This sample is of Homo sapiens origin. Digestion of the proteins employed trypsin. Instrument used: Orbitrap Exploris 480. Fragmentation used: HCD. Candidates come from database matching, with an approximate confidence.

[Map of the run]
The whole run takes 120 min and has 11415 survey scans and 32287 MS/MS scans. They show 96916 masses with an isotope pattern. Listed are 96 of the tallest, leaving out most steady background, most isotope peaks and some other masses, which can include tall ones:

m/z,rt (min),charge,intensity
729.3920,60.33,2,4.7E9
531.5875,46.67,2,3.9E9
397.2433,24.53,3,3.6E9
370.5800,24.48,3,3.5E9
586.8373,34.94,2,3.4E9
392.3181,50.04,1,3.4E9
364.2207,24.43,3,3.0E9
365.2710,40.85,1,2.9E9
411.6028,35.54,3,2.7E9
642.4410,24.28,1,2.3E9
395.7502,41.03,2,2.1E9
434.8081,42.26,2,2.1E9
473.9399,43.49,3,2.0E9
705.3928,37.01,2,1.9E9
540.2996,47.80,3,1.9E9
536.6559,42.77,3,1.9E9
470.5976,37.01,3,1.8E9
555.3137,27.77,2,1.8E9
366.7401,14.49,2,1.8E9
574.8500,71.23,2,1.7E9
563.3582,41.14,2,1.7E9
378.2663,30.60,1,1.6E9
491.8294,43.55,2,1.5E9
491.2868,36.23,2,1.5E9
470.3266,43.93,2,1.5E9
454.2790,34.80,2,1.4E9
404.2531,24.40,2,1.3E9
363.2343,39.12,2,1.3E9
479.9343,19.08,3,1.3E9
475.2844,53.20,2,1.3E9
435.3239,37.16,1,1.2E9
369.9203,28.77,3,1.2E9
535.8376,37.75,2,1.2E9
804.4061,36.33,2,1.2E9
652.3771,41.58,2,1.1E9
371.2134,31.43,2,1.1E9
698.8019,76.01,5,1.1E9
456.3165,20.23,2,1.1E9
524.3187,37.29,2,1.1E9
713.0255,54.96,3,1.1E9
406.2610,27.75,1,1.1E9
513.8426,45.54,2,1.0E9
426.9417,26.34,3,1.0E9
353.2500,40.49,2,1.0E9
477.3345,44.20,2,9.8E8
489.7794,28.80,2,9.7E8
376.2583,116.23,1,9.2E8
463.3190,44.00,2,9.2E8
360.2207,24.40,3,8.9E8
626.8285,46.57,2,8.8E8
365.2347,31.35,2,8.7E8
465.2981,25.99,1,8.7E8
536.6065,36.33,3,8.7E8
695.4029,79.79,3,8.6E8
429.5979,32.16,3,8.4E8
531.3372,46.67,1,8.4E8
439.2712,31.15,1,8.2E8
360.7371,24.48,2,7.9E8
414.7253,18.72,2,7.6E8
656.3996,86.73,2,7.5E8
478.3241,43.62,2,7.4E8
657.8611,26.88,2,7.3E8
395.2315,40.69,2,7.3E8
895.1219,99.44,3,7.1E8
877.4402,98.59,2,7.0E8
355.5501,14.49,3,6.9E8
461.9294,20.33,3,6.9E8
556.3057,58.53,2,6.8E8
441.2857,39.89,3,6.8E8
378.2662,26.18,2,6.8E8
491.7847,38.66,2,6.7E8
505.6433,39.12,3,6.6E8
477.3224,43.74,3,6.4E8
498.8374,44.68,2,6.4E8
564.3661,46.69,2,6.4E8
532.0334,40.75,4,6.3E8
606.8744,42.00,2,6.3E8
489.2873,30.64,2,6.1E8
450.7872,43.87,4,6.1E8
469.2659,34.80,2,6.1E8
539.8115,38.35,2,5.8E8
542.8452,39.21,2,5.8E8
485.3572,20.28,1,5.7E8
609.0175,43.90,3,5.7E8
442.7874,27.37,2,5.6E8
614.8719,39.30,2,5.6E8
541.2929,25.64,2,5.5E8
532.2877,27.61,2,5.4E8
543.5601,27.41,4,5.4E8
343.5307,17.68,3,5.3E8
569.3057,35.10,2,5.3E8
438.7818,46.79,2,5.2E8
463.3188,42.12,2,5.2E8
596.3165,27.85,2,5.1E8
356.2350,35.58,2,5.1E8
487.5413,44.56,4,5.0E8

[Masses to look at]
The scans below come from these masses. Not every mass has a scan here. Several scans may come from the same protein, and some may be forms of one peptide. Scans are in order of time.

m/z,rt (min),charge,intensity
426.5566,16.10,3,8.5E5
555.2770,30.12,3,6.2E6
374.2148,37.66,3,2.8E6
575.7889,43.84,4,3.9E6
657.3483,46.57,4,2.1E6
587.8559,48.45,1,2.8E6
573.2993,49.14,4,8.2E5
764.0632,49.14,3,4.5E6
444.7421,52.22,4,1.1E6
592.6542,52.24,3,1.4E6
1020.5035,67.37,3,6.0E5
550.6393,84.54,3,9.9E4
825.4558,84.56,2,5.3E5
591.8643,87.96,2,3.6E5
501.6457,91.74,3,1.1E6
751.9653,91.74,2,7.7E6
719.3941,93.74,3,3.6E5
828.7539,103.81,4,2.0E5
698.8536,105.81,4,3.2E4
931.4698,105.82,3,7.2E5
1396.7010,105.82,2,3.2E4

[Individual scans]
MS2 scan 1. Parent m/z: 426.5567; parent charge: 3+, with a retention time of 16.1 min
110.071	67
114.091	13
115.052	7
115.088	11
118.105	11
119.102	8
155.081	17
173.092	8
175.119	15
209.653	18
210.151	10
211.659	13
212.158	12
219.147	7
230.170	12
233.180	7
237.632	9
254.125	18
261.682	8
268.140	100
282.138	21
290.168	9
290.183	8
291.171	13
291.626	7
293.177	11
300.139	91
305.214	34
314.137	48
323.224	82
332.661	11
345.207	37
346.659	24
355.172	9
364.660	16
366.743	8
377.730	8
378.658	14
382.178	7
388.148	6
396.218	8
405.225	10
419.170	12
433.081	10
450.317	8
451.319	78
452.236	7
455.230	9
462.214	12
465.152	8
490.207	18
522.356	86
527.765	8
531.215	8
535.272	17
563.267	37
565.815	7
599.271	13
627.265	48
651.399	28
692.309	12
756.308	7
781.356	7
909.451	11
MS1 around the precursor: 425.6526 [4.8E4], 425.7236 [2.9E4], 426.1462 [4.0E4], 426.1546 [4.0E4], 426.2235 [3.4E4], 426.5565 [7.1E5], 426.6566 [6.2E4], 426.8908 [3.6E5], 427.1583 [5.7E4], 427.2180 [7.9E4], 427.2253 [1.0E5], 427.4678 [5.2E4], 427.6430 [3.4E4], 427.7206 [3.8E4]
Leading candidate: M(ox)DRAHEAK(tmtpro), 0.99
Protein: Complement C3 (C3, P01024)
Ions assigned: 110.071 = Imm-H, 261.682 = y2 2+, 305.214 = tag ion, 314.137 = b5 2+, 355.172 = b3-CH4SO, 378.658 = b6 2+, 405.225 = precursor-CH4SO 3+, 419.170 = b3, 451.319 = y1, 462.214 = a4, 490.207 = b4, 522.356 = y2, 563.267 = b5-CH4SO, 565.815 = y7 2+, 599.271 = a5, 627.265 = b5, 651.399 = y3, 692.309 = b6-CH4SO, 756.308 = b6

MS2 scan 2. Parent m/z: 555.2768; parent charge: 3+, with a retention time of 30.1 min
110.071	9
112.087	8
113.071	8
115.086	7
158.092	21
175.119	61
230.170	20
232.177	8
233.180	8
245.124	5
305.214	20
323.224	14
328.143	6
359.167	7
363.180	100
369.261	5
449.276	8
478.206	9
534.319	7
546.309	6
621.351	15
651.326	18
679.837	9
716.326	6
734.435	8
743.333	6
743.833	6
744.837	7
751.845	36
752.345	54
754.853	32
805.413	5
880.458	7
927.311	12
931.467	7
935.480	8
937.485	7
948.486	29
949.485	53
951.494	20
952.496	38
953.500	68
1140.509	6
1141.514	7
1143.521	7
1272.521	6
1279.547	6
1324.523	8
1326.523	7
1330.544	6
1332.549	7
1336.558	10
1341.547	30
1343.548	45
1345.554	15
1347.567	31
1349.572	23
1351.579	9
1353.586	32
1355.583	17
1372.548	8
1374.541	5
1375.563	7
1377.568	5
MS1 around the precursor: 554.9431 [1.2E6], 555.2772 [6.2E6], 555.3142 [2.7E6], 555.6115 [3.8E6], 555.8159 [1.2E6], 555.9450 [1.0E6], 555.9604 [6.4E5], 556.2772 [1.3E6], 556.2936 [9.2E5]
Leading candidate: (tmtpro)-K(tmtpro)C(cam)C(cam)EDGMR, 0.99
Protein: Complement C3 (C3, P01024)
Ions assigned: 112.087 = Imm-R-NH3, 158.092 = y1-NH3, 175.119 = y1, 305.214 = tag ion, 363.180 = y3, 369.261 = b1 2+, 449.276 = b2 2+, 478.206 = y4, 651.326 = b5 2+, 679.837 = b6 2+, 927.311 = y7

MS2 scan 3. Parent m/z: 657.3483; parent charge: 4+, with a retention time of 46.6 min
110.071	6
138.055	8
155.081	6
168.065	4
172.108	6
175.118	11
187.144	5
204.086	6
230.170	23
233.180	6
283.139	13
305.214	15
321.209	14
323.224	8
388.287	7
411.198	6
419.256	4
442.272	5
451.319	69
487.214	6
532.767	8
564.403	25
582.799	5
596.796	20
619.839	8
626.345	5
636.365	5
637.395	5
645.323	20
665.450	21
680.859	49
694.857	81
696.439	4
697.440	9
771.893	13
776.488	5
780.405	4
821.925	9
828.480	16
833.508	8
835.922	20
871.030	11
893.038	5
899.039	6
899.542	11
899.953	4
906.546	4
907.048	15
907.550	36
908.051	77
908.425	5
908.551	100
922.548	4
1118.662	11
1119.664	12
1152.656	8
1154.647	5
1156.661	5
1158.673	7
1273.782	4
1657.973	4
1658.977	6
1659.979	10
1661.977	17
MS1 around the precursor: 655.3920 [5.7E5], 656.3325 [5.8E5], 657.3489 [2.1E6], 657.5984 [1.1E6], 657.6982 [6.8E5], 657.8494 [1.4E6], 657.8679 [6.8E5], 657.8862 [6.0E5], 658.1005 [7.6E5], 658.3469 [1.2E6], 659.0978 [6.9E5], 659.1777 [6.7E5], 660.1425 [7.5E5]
Leading candidate: (tmtpro)-SGQSEDRQPVPGQQM(diox)TLK(tmtpro), 0.90
Protein: Complement C3 (C3, P01024)
Ions assigned: 283.139 = int. PGQ, 305.214 = tag ion, 411.198 = int. PGQQ, 451.319 = y1, 532.767 = b7 2+, 564.403 = y2, 596.796 = b8 2+, 619.839 = y8 2+, 645.323 = b9 2+, 665.450 = y3, 694.857 = b10 2+, 771.893 = b12 2+, 828.480 = y4, 835.922 = b13 2+, 899.953 = b14 2+, 908.425 = b6

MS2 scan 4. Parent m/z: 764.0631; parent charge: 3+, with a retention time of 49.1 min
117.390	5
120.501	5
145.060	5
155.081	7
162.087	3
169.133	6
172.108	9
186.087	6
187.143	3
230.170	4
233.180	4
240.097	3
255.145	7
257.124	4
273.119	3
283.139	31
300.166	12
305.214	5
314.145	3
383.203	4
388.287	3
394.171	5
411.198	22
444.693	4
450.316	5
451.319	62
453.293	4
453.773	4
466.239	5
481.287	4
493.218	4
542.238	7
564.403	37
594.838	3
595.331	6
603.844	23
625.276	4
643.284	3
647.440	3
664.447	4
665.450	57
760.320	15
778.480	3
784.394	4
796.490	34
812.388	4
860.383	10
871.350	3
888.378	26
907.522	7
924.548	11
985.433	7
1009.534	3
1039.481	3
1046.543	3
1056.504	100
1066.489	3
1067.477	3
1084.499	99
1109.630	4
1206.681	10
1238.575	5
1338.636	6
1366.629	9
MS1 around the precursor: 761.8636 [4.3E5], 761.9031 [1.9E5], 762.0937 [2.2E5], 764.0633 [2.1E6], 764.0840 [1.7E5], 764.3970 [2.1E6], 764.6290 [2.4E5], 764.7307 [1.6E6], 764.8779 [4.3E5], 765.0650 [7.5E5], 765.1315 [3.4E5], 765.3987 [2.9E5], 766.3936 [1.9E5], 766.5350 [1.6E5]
Against scan 3, this peptide measures about 336.20 Da lighter. Recurring here: scan 3's y1, y2 and y3.
Leading candidate: SGQSEDRQPVPGQQMTLK(tmtpro), 0.99
Protein: Complement C3 (C3, P01024)
Ions assigned: 145.060 = b2, 155.081 = int. PG, 186.087 = int. GQ, 257.124 = int. QQ, 273.119 = b3, 283.139 = int. PGQ, 305.214 = tag ion, 314.145 = int. GQQ, 411.198 = int. PGQQ, 444.693 = b8 2+, 451.319 = y1, 453.773 = y5-H2O 2+, 481.287 = int. RQPV, 493.218 = b9 2+, 542.238 = int. PGQQM, 564.403 = y2, 594.838 = y8-H2O 2+, 595.331 = y8-NH3 2+, 603.844 = y8 2+, 643.284 = int. PGQQMT, 647.440 = y3-H2O, 665.450 = y3, 760.320 = b7, 778.480 = y4-H2O, 796.490 = y4, 860.383 = a8, 871.350 = b8-NH3, 888.378 = b8, 907.522 = y5-NH3, 924.548 = y5, 985.433 = b9, 1009.534 = y15 2+, 1056.504 = a10, 1066.489 = b10-H2O, 1067.477 = b10-NH3, 1084.499 = b10, 1109.630 = y7, 1206.681 = y8, 1238.575 = b12, 1338.636 = a13, 1366.629 = b13

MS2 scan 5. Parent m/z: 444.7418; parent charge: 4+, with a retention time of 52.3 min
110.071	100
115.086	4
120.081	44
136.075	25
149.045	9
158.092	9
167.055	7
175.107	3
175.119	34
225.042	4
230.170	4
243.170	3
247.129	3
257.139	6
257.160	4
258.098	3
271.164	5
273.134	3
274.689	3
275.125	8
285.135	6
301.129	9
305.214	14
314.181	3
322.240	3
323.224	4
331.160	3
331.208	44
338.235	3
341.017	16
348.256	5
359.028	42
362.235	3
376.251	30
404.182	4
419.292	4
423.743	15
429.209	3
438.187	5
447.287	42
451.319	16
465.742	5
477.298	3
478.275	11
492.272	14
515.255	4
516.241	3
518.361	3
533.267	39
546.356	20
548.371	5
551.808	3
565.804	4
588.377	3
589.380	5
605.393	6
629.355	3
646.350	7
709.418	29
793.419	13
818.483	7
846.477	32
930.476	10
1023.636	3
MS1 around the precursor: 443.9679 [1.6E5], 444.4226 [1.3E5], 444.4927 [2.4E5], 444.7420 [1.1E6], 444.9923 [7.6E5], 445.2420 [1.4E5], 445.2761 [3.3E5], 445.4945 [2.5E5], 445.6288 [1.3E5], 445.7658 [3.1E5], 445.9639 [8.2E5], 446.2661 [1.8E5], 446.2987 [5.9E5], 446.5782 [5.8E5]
Leading candidate: (tmtpro)-AAVYHHFISDGVR, 0.99
Protein: Complement C3 (C3, P01024)
Ions assigned: 110.071 = Imm-H, 120.081 = Imm-F, 136.075 = Imm-Y, 158.092 = y1-NH3, 175.119 = y1, 247.129 = int. HH-CO, 257.139 = int. HF-CO, 257.160 = y2-NH3, 273.134 = int. YH-CO, 275.125 = int. HH, 285.135 = int. HF, 301.129 = int. YH, 305.214 = tag ion, 314.181 = y3-NH3, 331.208 = y3, 348.256 = a1, 376.251 = b1, 419.292 = a2, 423.743 = b5 2+, 429.209 = y4-NH3, 438.187 = int. YHH, 447.287 = b2, 465.742 = y8 2+, 492.272 = b6 2+, 515.255 = y5-H2O, 516.241 = y5-NH3, 518.361 = a3, 533.267 = y5, 546.356 = b3, 565.804 = b7 2+, 646.350 = y6, 709.418 = b4, 793.419 = y7, 818.483 = a5, 846.477 = b5, 930.476 = y8

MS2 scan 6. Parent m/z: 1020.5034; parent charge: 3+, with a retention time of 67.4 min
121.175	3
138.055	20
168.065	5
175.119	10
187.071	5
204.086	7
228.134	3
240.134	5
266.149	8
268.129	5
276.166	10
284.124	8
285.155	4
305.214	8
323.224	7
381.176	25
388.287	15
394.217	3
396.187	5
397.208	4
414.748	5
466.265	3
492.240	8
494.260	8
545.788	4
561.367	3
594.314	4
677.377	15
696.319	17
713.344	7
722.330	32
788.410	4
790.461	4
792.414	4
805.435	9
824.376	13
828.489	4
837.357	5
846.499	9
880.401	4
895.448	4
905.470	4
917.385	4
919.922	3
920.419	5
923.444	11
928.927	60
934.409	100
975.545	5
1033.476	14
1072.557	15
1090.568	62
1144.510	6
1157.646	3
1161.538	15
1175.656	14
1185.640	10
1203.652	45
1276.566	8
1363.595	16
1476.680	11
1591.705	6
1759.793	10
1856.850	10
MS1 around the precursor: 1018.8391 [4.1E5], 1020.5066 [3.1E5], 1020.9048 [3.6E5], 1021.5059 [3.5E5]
Leading candidate: EGVQK(tmtpro)EDIPPADLSDQVPDTESETR, 0.99
Protein: Complement C3 (C3, P01024)
Ions assigned: 175.119 = y1, 187.071 = b2, 228.134 = int. VQ, 266.149 = int. PPA, 268.129 = b3-H2O, 276.166 = y2, 284.124 = int. PAD, 285.155 = int. GVQ, 305.214 = tag ion, 381.176 = int. PPAD, 396.187 = b4-H2O, 397.208 = int. PADL, 414.748 = b5-H2O 2+, 492.240 = y4, 494.260 = int. PPADL, 545.788 = b7 2+, 561.367 = int. QK(tmtpro), 677.377 = int. K(tmtpro)ED, 722.330 = y6, 790.461 = int. K(tmtpro)EDI, 792.414 = b12 2+, 805.435 = int. QK(tmtpro)ED, 828.489 = b5-H2O, 837.357 = y7, 846.499 = b5, 880.401 = y16 2+, 917.385 = y8-NH3, 919.922 = y17-H2O 2+, 920.419 = y17-NH3 2+, 928.927 = y17 2+, 934.409 = y8, 975.545 = b6, 1033.476 = y9, 1072.557 = b7-H2O, 1090.568 = b7, 1144.510 = y10-NH3, 1161.538 = y10, 1175.656 = a8, 1185.640 = b8-H2O, 1203.652 = b8, 1276.566 = y11, 1363.595 = y12, 1476.680 = y13, 1591.705 = y14, 1759.793 = y16, 1856.850 = y17

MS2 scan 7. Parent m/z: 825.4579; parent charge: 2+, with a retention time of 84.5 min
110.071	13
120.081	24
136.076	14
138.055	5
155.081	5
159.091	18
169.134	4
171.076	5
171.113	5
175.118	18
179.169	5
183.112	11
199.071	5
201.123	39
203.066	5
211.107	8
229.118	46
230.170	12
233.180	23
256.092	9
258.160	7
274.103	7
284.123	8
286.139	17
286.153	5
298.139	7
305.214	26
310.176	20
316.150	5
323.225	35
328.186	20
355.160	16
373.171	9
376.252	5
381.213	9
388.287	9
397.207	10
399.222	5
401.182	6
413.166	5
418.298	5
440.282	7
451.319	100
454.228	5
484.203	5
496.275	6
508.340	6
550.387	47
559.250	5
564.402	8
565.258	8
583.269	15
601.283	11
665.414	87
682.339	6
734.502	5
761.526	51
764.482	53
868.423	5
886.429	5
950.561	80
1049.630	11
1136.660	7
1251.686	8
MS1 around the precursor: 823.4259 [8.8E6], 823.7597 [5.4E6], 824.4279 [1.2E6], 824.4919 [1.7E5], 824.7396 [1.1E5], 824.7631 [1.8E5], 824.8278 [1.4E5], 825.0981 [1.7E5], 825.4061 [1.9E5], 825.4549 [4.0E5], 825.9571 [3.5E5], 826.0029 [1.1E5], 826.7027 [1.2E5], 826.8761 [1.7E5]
Leading candidate: EVVADSVWVDVK(tmtpro), 0.99
Protein: Complement C3 (C3, P01024)
Ions assigned: 159.091 = Imm-W, 171.113 = int. VA, 201.123 = a2, 203.066 = int. DS, 211.107 = b2-H2O, 229.118 = b2, 256.092 = int. ADS-H2O, 258.160 = int. VW-CO, 274.103 = int. ADS, 286.139 = int. VAD, 286.153 = int. VW, 305.214 = tag ion, 310.176 = b3-H2O, 328.186 = b3, 373.171 = int. VADS, 381.213 = b4-H2O, 399.222 = b4, 401.182 = int. WVD, 451.319 = y1, 550.387 = y2, 583.269 = b6-H2O, 601.283 = b6, 665.414 = y3, 682.339 = b7-H2O, 764.482 = y4, 868.423 = b8-H2O, 886.429 = b8, 950.561 = y5, 1049.630 = y6, 1136.660 = y7, 1251.686 = y8

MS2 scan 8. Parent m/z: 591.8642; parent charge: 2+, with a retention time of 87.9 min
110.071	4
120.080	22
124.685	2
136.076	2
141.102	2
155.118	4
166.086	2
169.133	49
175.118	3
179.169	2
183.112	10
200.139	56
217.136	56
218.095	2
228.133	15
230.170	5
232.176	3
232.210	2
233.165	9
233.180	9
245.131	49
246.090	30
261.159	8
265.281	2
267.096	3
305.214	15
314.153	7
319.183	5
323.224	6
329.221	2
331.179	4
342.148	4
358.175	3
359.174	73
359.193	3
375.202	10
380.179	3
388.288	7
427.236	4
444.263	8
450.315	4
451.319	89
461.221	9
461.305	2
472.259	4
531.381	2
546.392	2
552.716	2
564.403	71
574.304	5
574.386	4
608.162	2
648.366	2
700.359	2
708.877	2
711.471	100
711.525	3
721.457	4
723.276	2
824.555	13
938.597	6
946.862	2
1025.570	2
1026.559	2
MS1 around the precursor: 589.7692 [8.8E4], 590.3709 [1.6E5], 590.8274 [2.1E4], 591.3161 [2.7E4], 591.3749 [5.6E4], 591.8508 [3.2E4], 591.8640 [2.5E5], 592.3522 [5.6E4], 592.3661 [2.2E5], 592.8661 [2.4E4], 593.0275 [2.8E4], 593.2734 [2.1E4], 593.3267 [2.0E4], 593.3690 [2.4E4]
Leading candidate: LMNIFLK(tmtpro), 0.98
Protein: Complement C3 (C3, P01024)
Ions assigned: 120.080 = Imm-F, 200.139 = int. NI-CO, 217.136 = a2, 218.095 = int. MN-CO, 228.133 = int. NI, 233.165 = int. IF-CO, 245.131 = b2, 246.090 = int. MN, 261.159 = int. IF, 305.214 = tag ion, 331.179 = a3, 342.148 = b3-NH3, 359.174 = b3, 375.202 = int. NIF, 444.263 = a4, 451.319 = y1, 472.259 = b4, 546.392 = y2-H2O, 564.403 = y2, 711.471 = y3, 824.555 = y4, 938.597 = y5

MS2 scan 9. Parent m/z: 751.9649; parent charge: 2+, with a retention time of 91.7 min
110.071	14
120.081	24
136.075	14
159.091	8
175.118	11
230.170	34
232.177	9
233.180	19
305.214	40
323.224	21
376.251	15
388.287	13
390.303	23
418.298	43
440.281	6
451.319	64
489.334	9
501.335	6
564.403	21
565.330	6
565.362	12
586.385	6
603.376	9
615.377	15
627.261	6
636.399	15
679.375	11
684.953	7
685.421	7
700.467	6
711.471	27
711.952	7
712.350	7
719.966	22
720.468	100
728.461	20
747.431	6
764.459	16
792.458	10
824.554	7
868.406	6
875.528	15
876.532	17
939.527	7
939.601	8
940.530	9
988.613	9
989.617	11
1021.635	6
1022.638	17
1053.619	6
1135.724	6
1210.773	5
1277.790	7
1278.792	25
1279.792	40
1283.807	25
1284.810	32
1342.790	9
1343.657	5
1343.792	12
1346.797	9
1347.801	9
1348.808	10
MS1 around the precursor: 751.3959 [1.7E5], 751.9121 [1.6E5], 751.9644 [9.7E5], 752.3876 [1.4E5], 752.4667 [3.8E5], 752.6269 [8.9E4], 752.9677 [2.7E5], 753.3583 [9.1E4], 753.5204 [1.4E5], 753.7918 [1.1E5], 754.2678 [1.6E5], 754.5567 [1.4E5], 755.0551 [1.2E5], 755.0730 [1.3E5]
Relative to scan 8, the neutral mass is about 320.20 Da heavier. Recurring here: that scan's y1, y2, y3 and y4. Moved by the same mass: scan 8's b2 to 565.330, b3 to 679.375, b4 to 792.458.
Leading candidate: (tmtpro)-LM(ox)NIFLK(tmtpro), 0.99
Protein: Complement C3 (C3, P01024)
Ions assigned: 120.081 = Imm-F, 305.214 = tag ion, 390.303 = a1, 418.298 = b1, 451.319 = y1, 501.335 = b2-CH4SO, 564.403 = y2, 565.330 = b2, 615.377 = b3-CH4SO, 679.375 = b3, 711.471 = y3, 719.966 = precursor-CH4SO 2+, 728.461 = b4-CH4SO, 764.459 = a4, 792.458 = b4, 824.554 = y4, 875.528 = b5-CH4SO, 939.527 = b5, 988.613 = b6-CH4SO, 1021.635 = y6-CH4SO

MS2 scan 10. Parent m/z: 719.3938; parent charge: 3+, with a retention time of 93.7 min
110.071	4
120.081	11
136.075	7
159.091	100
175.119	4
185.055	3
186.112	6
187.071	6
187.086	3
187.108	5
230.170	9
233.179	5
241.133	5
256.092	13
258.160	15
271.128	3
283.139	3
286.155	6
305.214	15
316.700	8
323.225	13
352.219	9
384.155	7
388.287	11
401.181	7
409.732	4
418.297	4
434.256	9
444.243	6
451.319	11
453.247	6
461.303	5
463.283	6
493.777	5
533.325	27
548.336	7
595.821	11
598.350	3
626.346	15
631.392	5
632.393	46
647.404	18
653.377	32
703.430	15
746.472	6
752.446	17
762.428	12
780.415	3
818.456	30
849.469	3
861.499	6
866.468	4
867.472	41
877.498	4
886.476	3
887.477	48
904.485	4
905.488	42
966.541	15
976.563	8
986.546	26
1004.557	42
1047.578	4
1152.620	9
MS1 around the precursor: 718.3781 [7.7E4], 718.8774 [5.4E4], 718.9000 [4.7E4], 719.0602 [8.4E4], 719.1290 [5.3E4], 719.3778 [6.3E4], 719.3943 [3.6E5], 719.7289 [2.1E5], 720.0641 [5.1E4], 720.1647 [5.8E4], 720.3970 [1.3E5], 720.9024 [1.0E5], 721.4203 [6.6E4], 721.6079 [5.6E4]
Leading candidate: (tmtpro)-EVVADSVWVDVK(tmtpro)DS, 0.99
Protein: Complement C3 (C3, P01024)
Ions assigned: 159.091 = Imm-W, 187.071 = int. AD, 187.108 = int. SV, 258.160 = int. VW-CO, 286.155 = int. VW, 305.214 = tag ion, 401.181 = int. WVD, 434.256 = b1, 533.325 = b2, 548.336 = int. K(tmtpro)D, 626.346 = y8 2+, 632.393 = b3, 647.404 = int. DVK(tmtpro), 653.377 = y3, 703.430 = b4, 746.472 = int. VDVK(tmtpro), 752.446 = y4, 762.428 = int. DVK(tmtpro)D, 818.456 = b5, 849.469 = y5-H2O, 867.472 = y5, 877.498 = a6, 887.477 = b6-H2O, 905.488 = b6, 966.541 = y6, 976.563 = a7, 986.546 = b7-H2O, 1004.557 = b7, 1152.620 = y7

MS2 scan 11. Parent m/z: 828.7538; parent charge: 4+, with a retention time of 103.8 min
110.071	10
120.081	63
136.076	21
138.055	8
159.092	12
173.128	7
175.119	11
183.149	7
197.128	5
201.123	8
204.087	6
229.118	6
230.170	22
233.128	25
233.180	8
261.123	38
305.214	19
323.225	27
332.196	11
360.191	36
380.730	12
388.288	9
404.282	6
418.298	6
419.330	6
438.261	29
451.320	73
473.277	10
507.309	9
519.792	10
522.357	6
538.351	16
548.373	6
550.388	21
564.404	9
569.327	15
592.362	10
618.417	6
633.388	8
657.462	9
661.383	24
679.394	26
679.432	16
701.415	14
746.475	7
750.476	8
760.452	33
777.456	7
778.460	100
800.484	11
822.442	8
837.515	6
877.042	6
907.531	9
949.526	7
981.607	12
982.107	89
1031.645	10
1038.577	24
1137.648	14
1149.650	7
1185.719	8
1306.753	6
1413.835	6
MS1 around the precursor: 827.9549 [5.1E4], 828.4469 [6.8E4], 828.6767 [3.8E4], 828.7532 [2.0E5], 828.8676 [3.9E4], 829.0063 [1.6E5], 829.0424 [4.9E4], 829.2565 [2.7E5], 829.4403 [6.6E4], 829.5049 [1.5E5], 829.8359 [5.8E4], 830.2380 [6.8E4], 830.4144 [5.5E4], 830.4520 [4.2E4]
Leading candidate: (tmtpro)-SSLSVPYVIVPLK(tmtpro)TGLQE(me)VEVK(tmtpro), 0.40
Protein: Complement C3 (C3, P01024), if the peptide is right
Ions assigned: 136.076 = Imm-Y, 173.128 = int. SL-CO, 197.128 = int. VP, 201.123 = int. SL, 229.118 = int. VE, 233.128 = int. PY-CO, 261.123 = int. PY, 305.214 = tag ion, 360.191 = int. VPY, 451.320 = y1, 473.277 = int. PYVI, 550.388 = y2, 592.362 = b3, 661.383 = b4-H2O, 679.394 = b4, 679.432 = y3, 760.452 = b5-H2O, 778.460 = b5, 877.042 = y10 2+, 982.107 = y12 2+, 1031.645 = y13 2+, 1038.577 = b7, 1137.648 = b8

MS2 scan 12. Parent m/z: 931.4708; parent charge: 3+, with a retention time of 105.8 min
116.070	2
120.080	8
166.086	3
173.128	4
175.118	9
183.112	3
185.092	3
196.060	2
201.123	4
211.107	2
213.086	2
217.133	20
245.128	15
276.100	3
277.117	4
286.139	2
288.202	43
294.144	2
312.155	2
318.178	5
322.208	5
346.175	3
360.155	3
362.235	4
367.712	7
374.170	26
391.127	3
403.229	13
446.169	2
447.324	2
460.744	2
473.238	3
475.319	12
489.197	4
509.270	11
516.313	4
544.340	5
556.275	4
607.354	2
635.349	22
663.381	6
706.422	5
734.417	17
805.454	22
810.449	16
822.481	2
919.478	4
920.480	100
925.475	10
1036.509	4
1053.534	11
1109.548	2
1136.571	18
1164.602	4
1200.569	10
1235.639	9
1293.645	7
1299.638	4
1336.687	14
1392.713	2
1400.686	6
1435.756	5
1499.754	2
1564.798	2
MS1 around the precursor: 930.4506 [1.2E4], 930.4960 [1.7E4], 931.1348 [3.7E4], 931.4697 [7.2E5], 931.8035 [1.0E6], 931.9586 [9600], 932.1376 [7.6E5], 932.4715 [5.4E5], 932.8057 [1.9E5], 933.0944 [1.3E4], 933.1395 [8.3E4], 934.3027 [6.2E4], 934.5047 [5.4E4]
Leading candidate: (tmtpro)-GIC(cam)VADPFEVTVM(ox)QDFFIDLR, 0.99
Protein: Complement C3 (C3, P01024)
Ions assigned: 120.080 = Imm-F, 173.128 = int. VT-CO, 175.118 = y1, 183.112 = int. VT-H2O, 185.092 = int. DP-CO, 201.123 = int. VT, 213.086 = int. DP, 217.133 = int. PF-CO, 245.128 = int. PF, 276.100 = int. M(ox)Q, 277.117 = int. FE, 286.139 = int. VAD, 288.202 = y2, 360.155 = int. DPF, 362.235 = b1, 374.170 = int. PFE, 391.127 = int. M(ox)QD, 403.229 = y3, 446.169 = int. C(cam)VAD, 447.324 = a2, 473.238 = int. PFEV, 475.319 = b2, 489.197 = int. DPFE, 516.313 = y4, 607.354 = a3, 635.349 = b3, 663.381 = y5, 706.422 = a4, 734.417 = b4, 805.454 = b5, 810.449 = y6, 920.480 = b6, 925.475 = y7, 1036.509 = y8-NH3, 1053.534 = y8, 1136.571 = y9-CH4SO, 1164.602 = b8, 1200.569 = y9, 1235.639 = y10-CH4SO, 1293.645 = b9, 1299.638 = y10, 1336.687 = y11-CH4SO, 1392.713 = b10, 1400.686 = y11, 1435.756 = y12-CH4SO, 1499.754 = y12, 1564.798 = y13-CH4SO

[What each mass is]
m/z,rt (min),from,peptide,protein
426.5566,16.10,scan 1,M(ox)DRAHEAK(tmtpro),C3
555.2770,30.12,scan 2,(tmtpro)-K(tmtpro)C(cam)C(cam)EDGMR,C3
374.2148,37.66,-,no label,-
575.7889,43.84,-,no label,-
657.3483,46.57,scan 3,(tmtpro)-SGQSEDRQPVPGQQM(diox)TLK(tmtpro),C3
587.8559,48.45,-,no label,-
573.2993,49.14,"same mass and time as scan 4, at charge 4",SGQSEDRQPVPGQQMTLK(tmtpro),C3
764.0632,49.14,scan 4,SGQSEDRQPVPGQQMTLK(tmtpro),C3
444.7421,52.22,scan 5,(tmtpro)-AAVYHHFISDGVR,C3
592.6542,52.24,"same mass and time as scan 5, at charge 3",(tmtpro)-AAVYHHFISDGVR,C3
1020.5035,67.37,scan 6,EGVQK(tmtpro)EDIPPADLSDQVPDTESETR,C3
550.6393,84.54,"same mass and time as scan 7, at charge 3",EVVADSVWVDVK(tmtpro),C3
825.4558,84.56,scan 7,EVVADSVWVDVK(tmtpro),C3
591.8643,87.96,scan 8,LMNIFLK(tmtpro),C3
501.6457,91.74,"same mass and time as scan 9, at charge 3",(tmtpro)-LM(ox)NIFLK(tmtpro),C3
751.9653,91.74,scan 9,(tmtpro)-LM(ox)NIFLK(tmtpro),C3
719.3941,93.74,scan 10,(tmtpro)-EVVADSVWVDVK(tmtpro)DS,C3
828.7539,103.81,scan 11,(tmtpro)-SSLSVPYVIVPLK(tmtpro)TGLQE(me)VEVK(tmtpro) (only a guess),"C3, if the peptide is right"
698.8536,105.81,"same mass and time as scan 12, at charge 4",(tmtpro)-GIC(cam)VADPFEVTVM(ox)QDFFIDLR,C3
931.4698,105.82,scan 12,(tmtpro)-GIC(cam)VADPFEVTVM(ox)QDFFIDLR,C3
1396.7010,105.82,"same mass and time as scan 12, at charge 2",(tmtpro)-GIC(cam)VADPFEVTVM(ox)QDFFIDLR,C3

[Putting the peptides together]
- Scans 1, 2, 3, 4, 5, 6, 7, 8, 9, 10 and 12: 9 peptides of Complement C3 (C3, P01024). These scans cover residues 479-486, 545-558, 567-584, 692-699, 790-796, 814-834, 914-926 and 955-979 of its 1663 residues. Scan 11 may belong here too.